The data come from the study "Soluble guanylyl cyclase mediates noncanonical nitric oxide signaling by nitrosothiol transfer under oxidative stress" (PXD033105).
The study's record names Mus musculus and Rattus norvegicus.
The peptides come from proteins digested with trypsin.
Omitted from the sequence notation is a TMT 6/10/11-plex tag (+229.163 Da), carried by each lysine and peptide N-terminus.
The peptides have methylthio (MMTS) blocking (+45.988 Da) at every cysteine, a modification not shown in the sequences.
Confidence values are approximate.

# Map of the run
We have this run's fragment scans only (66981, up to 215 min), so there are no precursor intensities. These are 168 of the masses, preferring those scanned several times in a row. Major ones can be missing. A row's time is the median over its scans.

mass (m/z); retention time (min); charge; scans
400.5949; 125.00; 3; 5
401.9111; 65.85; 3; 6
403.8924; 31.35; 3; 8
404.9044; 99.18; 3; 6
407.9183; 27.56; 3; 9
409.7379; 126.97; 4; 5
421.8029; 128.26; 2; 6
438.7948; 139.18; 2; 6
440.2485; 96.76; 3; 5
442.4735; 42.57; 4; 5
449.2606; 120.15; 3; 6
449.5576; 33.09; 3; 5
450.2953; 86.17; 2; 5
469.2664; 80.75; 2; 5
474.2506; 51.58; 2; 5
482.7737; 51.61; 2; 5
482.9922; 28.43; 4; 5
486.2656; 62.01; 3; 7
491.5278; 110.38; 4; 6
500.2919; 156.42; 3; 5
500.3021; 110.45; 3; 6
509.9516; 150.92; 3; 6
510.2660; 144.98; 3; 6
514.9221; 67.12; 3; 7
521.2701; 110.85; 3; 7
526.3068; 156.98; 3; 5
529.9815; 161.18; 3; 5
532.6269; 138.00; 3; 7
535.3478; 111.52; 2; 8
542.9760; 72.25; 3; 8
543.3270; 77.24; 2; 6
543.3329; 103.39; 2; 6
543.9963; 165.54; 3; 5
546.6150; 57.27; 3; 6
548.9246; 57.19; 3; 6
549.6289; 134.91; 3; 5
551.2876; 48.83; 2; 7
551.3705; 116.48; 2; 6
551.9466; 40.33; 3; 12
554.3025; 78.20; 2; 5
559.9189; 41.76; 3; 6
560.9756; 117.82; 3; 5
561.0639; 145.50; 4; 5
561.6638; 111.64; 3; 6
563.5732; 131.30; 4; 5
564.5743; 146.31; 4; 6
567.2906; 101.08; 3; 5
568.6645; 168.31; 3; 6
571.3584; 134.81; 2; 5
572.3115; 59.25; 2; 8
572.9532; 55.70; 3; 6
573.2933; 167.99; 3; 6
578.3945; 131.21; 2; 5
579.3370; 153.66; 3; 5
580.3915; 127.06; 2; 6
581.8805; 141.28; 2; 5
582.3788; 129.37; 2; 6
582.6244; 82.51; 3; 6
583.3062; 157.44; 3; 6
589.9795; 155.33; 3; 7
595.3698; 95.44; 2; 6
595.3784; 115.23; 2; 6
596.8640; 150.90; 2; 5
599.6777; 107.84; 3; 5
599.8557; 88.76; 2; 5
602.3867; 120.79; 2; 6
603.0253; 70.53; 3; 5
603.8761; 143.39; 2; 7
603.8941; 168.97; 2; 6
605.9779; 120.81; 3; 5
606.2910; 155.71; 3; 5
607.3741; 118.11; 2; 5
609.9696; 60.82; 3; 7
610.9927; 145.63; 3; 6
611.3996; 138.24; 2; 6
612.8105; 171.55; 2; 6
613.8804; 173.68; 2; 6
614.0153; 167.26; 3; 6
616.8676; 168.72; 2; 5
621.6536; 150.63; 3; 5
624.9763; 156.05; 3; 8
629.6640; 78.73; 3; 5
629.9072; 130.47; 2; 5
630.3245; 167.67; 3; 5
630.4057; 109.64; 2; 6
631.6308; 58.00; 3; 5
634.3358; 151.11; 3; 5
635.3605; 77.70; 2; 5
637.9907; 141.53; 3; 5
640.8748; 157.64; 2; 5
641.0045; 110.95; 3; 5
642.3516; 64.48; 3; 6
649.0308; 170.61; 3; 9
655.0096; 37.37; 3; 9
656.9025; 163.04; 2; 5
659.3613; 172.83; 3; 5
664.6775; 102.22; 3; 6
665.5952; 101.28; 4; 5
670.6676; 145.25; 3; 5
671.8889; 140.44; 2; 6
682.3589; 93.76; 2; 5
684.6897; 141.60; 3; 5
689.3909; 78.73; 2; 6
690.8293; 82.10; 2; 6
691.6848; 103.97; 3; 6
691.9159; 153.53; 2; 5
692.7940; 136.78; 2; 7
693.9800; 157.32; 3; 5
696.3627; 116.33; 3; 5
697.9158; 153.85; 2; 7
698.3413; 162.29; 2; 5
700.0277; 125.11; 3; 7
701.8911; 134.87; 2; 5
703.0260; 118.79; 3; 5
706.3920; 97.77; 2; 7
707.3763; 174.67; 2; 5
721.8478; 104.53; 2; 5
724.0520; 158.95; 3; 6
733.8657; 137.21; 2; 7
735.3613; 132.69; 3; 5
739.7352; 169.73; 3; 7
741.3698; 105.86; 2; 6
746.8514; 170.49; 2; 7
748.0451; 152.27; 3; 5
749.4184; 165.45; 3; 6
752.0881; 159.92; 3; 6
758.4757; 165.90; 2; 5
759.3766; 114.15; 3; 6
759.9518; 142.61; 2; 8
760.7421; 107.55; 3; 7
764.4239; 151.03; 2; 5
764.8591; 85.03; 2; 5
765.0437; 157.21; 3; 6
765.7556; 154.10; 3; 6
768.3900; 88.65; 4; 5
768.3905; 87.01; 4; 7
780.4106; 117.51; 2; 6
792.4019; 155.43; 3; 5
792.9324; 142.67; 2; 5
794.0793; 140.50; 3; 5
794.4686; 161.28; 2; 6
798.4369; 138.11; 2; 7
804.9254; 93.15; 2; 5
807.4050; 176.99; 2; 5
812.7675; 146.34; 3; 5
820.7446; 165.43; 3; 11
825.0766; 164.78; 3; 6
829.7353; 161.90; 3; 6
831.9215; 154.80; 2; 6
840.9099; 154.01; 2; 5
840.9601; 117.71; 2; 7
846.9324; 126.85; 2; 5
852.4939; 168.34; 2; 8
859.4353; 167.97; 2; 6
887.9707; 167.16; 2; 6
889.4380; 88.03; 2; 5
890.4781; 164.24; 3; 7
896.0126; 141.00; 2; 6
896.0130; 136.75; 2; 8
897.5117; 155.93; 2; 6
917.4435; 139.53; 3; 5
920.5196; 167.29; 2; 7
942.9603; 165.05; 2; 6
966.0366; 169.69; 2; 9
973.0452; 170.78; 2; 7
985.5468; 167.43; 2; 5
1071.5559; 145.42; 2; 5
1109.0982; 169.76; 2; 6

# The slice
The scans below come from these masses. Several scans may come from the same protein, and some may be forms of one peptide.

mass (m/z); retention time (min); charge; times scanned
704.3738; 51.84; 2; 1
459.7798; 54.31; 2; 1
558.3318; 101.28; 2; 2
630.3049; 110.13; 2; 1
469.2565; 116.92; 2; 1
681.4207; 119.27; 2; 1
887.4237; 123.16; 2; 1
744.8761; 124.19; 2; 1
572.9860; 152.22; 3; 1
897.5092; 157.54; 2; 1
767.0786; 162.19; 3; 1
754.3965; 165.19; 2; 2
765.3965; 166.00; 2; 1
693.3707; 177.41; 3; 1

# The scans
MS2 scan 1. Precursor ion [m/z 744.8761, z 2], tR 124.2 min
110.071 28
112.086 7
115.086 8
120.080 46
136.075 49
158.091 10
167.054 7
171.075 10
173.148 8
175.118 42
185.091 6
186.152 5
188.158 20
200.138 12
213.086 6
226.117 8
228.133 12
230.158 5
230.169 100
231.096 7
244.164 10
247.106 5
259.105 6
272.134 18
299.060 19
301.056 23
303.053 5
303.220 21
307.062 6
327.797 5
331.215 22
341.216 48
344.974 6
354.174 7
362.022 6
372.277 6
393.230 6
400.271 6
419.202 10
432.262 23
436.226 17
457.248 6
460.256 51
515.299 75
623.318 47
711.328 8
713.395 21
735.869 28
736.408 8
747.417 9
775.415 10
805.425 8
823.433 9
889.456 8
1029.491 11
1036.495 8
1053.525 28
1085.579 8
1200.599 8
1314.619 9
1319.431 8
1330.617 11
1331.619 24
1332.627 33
Best hit: TEYISTEFNR
How sure: 0.99
What each peak is:
- y1, 175.118
- y3, 436.226
- y8, 1029.491
- b1, 331.215
- b2, 460.256
- b3, 623.318
- b4, 736.408
- b5, 823.433
- b7, 1053.525
- b8, 1200.599
- b9, 1314.619
- y1-NH3, 158.091
- y2-NH3, 272.134
- y3-NH3, 419.202
- b5-H2O, 805.425
- a1, 303.220
- a2, 432.262
- parent-H2O^2+, 735.869
- internal TE-H2O, 213.086
- internal TE, 231.096
- imm R-NH3, 112.086
- imm F, 120.080
- imm Y, 136.075
- intact tag, 230.169

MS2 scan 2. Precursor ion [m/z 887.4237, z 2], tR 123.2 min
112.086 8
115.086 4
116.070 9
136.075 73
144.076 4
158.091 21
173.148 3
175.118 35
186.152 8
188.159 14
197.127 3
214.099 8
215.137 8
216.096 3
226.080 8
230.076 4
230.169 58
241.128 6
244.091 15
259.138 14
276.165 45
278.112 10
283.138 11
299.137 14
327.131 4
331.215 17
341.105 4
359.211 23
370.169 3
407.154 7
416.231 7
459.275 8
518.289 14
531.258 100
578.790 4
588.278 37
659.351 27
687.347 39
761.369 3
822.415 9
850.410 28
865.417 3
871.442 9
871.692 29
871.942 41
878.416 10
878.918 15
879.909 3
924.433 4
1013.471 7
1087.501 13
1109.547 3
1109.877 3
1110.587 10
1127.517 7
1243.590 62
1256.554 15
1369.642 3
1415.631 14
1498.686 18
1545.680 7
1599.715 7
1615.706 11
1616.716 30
Best hit: EGDGVYYNELETR
How sure: 0.99
What each peak is:
- y1, 175.118
- y2, 276.165
- y4, 518.289
- y6, 761.369
- y7, 924.433
- y8, 1087.501
- y10, 1243.590
- y12, 1415.631
- b1, 359.211
- b2, 416.231
- b3, 531.258
- b4, 588.278
- b5, 687.347
- b6, 850.410
- b7, 1013.471
- b8, 1127.517
- b9, 1256.554
- b10, 1369.642
- b11, 1498.686
- b12, 1599.715
- y1-NH3, 158.091
- y2-NH3, 259.138
- a1, 331.215
- a5, 659.351
- a6, 822.415
- parent-H2O^2+, 878.416
- parent-NH3^2+, 878.918
- internal NE-CO, 216.096
- internal NE-H2O, 226.080
- internal GDG, 230.076
- internal NE, 244.091
- internal YN, 278.112
- internal YY-CO, 299.137
- internal YY, 327.131
- internal YNE, 407.154
- imm R-NH3, 112.086
- imm Y, 136.075
- intact tag, 230.169

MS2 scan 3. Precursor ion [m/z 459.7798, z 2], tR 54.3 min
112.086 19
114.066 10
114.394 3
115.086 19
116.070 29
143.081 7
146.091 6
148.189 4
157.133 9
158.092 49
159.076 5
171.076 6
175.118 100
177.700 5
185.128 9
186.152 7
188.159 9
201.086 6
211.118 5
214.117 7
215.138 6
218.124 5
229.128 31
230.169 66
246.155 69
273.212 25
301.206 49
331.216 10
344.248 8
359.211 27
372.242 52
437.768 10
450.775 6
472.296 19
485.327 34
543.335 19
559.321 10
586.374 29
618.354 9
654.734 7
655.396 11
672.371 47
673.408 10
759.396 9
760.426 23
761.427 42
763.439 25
Best hit: AALTSAR
How sure: 0.40
Close rivals: AALSTAR (0.35); another sequence or form (0.25)
The fragments do not clearly separate these candidates.
What each peak is, taking the likeliest candidate:
- y1, 175.118
- y2, 246.155
- y6, 618.354
- b1, 301.206
- b2, 372.242
- b3, 485.327
- b4, 586.374
- b5, 673.408
- y1-NH3, 158.092
- y2-NH3, 229.128
- b5-H2O, 655.396
- a1, 273.212
- a2, 344.248
- parent-H2O^2+, 450.775
- internal AL-CO, 157.133
- internal SA, 159.076
- internal AL, 185.128
- internal LT, 215.138
- imm R-NH3, 112.086
- intact tag, 230.169

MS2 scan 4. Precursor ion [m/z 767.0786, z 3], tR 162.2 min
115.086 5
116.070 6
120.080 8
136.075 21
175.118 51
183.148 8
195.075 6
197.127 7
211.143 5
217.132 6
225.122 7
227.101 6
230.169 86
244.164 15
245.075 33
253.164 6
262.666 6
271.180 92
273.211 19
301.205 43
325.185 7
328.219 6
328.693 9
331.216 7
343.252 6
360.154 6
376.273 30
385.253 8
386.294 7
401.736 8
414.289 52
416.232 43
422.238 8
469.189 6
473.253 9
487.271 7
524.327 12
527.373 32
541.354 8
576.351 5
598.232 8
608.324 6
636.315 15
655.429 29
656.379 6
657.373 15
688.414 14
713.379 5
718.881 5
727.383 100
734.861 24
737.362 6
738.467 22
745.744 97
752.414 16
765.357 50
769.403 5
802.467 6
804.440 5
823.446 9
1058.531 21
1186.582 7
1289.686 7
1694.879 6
Best hit: ALLQM(ox)VEVAGAAEDDPLRR
How sure: 0.99
What each peak is:
- y1, 175.118
- y2, 331.216
- y4, 541.354
- y4^2+, 271.180
- y5, 656.379
- y5^2+, 328.693
- b1, 301.205
- b2, 414.289
- b3, 527.373
- b4, 655.429
- b5, 802.467
- y4-NH3, 524.327
- y4-NH3^2+, 262.666
- b5-CH4SO, 738.467
- b15-CH4SO, 1694.879
- a1, 273.211
- a2, 386.294
- parent-CH4SO^3+, 745.744
- intact tag, 230.169

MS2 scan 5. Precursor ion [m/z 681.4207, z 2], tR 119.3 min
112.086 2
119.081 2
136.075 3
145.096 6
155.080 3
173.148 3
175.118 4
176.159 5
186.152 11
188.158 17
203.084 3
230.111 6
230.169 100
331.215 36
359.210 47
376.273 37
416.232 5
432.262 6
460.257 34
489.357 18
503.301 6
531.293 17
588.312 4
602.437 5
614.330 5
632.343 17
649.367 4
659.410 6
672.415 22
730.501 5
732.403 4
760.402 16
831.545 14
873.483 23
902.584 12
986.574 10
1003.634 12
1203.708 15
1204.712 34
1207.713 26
Best hit: ETARWIK
How sure: 0.30
Close rivals: ETARWLK (0.30); DLSSQLLK (0.15); another sequence or form (0.25)
What each peak is, taking the likeliest candidate:
- y1, 376.273
- y2, 489.357
- y4, 831.545
- y5, 902.584
- y6, 1003.634
- b1, 359.210
- b2, 460.257
- b3, 531.293
- b5, 873.483
- b6, 986.574
- a1, 331.215
- a2, 432.262
- a3, 503.301
- parent-H2O^2+, 672.415
- imm R-NH3, 112.086
- intact tag, 230.169

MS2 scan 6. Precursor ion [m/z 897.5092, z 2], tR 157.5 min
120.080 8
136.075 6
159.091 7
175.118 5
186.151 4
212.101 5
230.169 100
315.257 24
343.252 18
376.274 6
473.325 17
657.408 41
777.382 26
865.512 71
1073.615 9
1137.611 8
Best hit: IM(ox)NTFSVVPSPK
How sure: 0.75
Close rivals: ILNSFSVM(ox)PSPK (0.05); another sequence or form (0.20)
The fragments do not clearly separate these candidates.
What each peak is, taking the likeliest candidate:
- y1, 376.274
- y2, 473.325
- y4, 657.408
- b1, 343.252
- b8, 1137.611
- b8-CH4SO, 1073.615
- a1, 315.257
- parent-CH4SO^2+, 865.512
- imm F, 120.080
- intact tag, 230.169

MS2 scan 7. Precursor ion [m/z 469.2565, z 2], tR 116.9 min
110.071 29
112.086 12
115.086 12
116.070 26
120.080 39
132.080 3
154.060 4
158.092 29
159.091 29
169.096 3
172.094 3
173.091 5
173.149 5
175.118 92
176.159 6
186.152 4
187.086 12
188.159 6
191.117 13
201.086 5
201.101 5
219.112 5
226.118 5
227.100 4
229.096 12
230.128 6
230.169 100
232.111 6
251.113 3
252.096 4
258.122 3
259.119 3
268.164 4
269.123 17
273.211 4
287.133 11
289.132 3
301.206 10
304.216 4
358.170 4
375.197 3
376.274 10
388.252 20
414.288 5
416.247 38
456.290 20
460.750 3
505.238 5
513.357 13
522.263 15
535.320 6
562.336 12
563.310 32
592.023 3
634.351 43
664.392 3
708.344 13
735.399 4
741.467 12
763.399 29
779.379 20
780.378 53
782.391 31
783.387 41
Best hit: none found

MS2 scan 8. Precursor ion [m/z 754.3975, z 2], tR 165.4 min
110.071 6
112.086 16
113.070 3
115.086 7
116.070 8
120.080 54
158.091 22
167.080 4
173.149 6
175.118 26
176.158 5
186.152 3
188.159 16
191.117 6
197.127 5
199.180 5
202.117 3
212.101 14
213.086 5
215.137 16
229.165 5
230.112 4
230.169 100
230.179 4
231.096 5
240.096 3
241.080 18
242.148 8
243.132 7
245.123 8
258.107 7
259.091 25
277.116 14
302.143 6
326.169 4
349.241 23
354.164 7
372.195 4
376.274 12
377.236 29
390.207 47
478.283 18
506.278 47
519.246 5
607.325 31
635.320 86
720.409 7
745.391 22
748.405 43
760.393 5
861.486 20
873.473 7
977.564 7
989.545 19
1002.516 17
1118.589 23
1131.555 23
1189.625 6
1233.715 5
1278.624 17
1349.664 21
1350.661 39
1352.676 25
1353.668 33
Best hit: FEEILQEAGSR
How sure: 0.99
What each peak is:
- y1, 175.118
- y4, 390.207
- y5, 519.246
- y7, 760.393
- y8, 873.473
- y9, 1002.516
- y10, 1131.555
- b1, 377.236
- b2, 506.278
- b3, 635.320
- b4, 748.405
- b5, 861.486
- b6, 989.545
- b7, 1118.589
- b8, 1189.625
- y1-NH3, 158.091
- y2-NH3, 245.123
- y3-NH3, 302.143
- y4-H2O, 372.195
- a1, 349.241
- a2, 478.283
- a3, 607.325
- a4, 720.409
- parent-H2O^2+, 745.391
- internal EI-CO, 215.137
- internal QE-CO, 230.112
- internal EE-CO, 231.096
- internal QE-H2O, 240.096
- internal EE-H2O, 241.080
- internal LQ, 242.148
- internal EI, 243.132
- internal QE, 258.107
- internal EE, 259.091
- imm R-NH3, 112.086
- imm F, 120.080
- intact tag, 230.169

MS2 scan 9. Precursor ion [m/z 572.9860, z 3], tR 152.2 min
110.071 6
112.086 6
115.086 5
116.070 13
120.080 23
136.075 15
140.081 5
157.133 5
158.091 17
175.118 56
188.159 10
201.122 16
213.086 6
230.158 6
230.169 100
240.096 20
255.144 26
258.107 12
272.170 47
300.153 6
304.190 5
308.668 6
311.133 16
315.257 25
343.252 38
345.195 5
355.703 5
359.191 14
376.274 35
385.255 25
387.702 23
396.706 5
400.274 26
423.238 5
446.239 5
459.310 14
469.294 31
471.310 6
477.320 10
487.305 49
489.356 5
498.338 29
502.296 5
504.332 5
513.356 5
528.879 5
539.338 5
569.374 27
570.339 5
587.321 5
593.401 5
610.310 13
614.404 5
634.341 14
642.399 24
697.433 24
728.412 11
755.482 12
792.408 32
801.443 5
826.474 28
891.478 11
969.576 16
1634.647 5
Best hit: IGSM(ox)TGVEQALLPR
How sure: 0.99
What each peak is:
- y1, 175.118
- y2, 272.170
- y3, 385.255
- y4, 498.338
- y5, 569.374
- y6, 697.433
- y7, 826.474
- b1, 343.252
- b2, 400.274
- b3, 487.305
- b4, 634.341
- b6, 792.408
- b7, 891.478
- y1-NH3, 158.091
- y2-NH3, 255.144
- b3-H2O, 469.294
- b4-CH4SO, 570.339
- b6-CH4SO, 728.412
- a1, 315.257
- a3, 459.310
- internal EQ-H2O, 240.096
- internal EQ, 258.107
- imm R-NH3, 112.086
- intact tag, 230.169

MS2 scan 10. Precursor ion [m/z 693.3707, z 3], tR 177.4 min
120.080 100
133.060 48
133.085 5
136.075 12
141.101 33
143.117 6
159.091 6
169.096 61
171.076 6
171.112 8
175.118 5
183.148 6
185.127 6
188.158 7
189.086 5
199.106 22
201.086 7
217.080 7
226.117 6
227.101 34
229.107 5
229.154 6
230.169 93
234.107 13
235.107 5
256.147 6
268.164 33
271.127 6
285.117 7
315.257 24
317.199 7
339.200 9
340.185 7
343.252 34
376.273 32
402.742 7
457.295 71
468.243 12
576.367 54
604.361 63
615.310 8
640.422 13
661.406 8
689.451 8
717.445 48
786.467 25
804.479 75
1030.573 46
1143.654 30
Best hit: LNFIDWHRMEMK
How sure: 0.55
Close rivals: another sequence or form (0.45)
What each peak is:
- y1, 376.273
- b1, 343.252
- b2, 457.295
- b3, 604.361
- b4, 717.445
- y7-NH3^2+, 615.310
- a1, 315.257
- a3, 576.367
- a4, 689.451
- imm F, 120.080
- imm W, 159.091
- intact tag, 230.169

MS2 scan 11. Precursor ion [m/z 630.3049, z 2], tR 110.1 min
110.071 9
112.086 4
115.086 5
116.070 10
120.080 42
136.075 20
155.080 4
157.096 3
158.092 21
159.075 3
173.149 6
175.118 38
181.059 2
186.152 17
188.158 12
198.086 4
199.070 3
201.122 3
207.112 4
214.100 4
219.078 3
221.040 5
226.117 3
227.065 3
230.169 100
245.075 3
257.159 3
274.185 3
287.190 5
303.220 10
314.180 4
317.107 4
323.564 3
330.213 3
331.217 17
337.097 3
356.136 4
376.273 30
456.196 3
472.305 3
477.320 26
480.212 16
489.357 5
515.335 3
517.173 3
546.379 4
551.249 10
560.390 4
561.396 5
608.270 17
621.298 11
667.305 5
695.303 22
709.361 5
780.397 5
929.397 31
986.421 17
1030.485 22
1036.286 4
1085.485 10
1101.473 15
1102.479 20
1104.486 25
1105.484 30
Best hit: TCAGSFSGVR
How sure: 0.99
What each peak is:
- y1, 175.118
- y2, 274.185
- y7, 709.361
- y8, 780.397
- b1, 331.217
- b2, 480.212
- b3, 551.249
- b4, 608.270
- b5, 695.303
- b7, 929.397
- b8, 986.421
- b9, 1085.485
- y1-NH3, 158.092
- y2-NH3, 257.159
- y3-NH3, 314.180
- y9-H2O^2+, 456.196
- a1, 303.220
- a5, 667.305
- parent-H2O^2+, 621.298
- imm R-NH3, 112.086
- imm F, 120.080
- intact tag, 230.169

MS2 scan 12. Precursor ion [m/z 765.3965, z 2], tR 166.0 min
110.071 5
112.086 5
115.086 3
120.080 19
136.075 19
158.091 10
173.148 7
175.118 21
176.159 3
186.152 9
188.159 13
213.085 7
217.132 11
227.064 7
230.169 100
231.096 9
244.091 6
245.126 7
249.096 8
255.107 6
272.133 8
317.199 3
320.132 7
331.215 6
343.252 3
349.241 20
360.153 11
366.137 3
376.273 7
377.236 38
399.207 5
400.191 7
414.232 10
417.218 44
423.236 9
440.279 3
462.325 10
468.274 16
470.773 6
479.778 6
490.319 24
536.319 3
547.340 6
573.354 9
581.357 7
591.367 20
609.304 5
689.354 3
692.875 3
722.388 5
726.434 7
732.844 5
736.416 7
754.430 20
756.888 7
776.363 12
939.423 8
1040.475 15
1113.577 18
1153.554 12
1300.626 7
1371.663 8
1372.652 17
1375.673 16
Best hit: FITYPFDQNR
How sure: 0.99
What each peak is:
- y1, 175.118
- y3, 417.218
- y6, 776.363
- y7, 939.423
- y8, 1040.475
- y9, 1153.554
- b1, 377.236
- b2, 490.319
- b3, 591.367
- b4, 754.430
- b7, 1113.577
- y1-NH3, 158.091
- y2-NH3, 272.133
- y3-H2O, 399.207
- y3-NH3, 400.191
- b3-H2O, 573.354
- b4-H2O, 736.416
- a1, 349.241
- a2, 462.325
- a4, 726.434
- parent-NH3^2+, 756.888
- internal PF-CO, 217.132
- internal DQ, 244.091
- internal PF, 245.126
- internal PFD, 360.153
- imm R-NH3, 112.086
- imm F, 120.080
- imm Y, 136.075
- intact tag, 230.169

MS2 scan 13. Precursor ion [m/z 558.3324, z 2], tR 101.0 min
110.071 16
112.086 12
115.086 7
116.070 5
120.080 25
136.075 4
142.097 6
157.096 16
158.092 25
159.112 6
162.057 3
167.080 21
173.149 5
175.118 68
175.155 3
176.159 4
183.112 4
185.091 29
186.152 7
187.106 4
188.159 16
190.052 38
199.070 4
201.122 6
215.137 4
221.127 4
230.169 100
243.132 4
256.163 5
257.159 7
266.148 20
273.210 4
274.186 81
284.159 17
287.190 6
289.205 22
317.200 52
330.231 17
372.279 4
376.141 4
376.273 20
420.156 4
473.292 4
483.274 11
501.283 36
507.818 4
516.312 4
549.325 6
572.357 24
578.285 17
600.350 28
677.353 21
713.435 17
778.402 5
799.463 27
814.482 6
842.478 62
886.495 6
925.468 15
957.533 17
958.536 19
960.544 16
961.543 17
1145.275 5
Best hit: SPSVLEVR
How sure: 0.99
What each peak is:
- y1, 175.118
- y2, 274.186
- y4, 516.312
- y7, 799.463
- b1, 317.200
- b3, 501.283
- b4, 600.350
- b5, 713.435
- b6, 842.478
- y1-NH3, 158.092
- y2-NH3, 257.159
- b3-H2O, 483.274
- a1, 289.205
- a3, 473.292
- a4, 572.357
- a6, 814.482
- parent-H2O^2+, 549.325
- internal PS-CO, 157.096
- internal SV-CO, 159.112
- internal PS-H2O, 167.080
- internal PS, 185.091
- internal SV, 187.106
- internal LE-CO, 215.137
- internal LE, 243.132
- internal PSV-H2O, 266.148
- internal PSV, 284.159
- imm R-NH3, 112.086
- intact tag, 230.169

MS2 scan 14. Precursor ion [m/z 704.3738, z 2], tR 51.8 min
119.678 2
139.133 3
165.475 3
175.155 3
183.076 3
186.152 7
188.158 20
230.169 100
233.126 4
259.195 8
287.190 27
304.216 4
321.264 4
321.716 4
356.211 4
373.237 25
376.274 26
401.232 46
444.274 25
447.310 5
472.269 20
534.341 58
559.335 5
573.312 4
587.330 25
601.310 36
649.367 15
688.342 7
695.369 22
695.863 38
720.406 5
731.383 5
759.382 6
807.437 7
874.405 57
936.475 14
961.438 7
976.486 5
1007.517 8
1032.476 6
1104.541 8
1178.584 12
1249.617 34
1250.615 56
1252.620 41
Best hit: GNAESADSAK
How sure: 0.99
What each peak is:
- y1, 376.274
- y2, 447.310
- y3, 534.341
- y4, 649.367
- y5, 720.406
- y6, 807.437
- y7, 936.475
- y8, 1007.517
- b1, 287.190
- b2, 401.232
- b3, 472.269
- b4, 601.310
- b5, 688.342
- b6, 759.382
- b7, 874.405
- b8, 961.438
- b9, 1032.476
- a1, 259.195
- a2, 373.237
- a3, 444.274
- a4, 573.312
- a6, 731.383
- parent-H2O^2+, 695.369
- parent-NH3^2+, 695.863
- intact tag, 230.169

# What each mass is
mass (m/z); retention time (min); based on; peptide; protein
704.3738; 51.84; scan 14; GNAESADSAK; Scaf4
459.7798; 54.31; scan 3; AALTSAR (only a guess); Psmd11, if the peptide is right
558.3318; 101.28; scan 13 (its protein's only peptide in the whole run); SPSVLEVR; Rab3ip (rests on one peptide)
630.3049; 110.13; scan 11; TCAGSFSGVR; Tbcel
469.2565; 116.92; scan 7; unlabelled; -
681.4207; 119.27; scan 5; ETARWIK (only a guess); Slc4a2 (or a close relative), if the peptide is right
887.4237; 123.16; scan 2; EGDGVYYNELETR; Paf1
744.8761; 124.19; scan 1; TEYISTEFNR; Paf1
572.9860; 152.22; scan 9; IGSM(ox)TGVEQALLPR; Slc4a2
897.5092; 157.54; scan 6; IM(ox)NTFSVVPSPK (uncertain); Tubb4b (or a close relative), if the peptide is right
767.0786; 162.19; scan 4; ALLQM(ox)VEVAGAAEDDPLRR; Slc4a2
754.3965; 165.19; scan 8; FEEILQEAGSR; Slc4a2
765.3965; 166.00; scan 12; FITYPFDQNR; Paf1
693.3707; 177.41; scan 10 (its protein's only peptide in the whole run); LNFIDWHRMEMK (uncertain); Poc5, if the peptide is right (rests on one peptide)

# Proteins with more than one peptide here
- Scans 1, 2 and 12: 3 peptides of RNA polymerase II-associated factor 1 homolog (Paf1, Q4V886, Rattus norvegicus). These scans cover residues 48-57, 134-143 and 317-329 of its 535 residues.
- Scans 4, 8 and 9: 3 peptides of Anion exchange protein 2 (Slc4a2, P23347, Rattus norvegicus). These scans cover residues 47-57, 238-251 and 656-674 of its 1234 residues. Scan 5 may belong here too.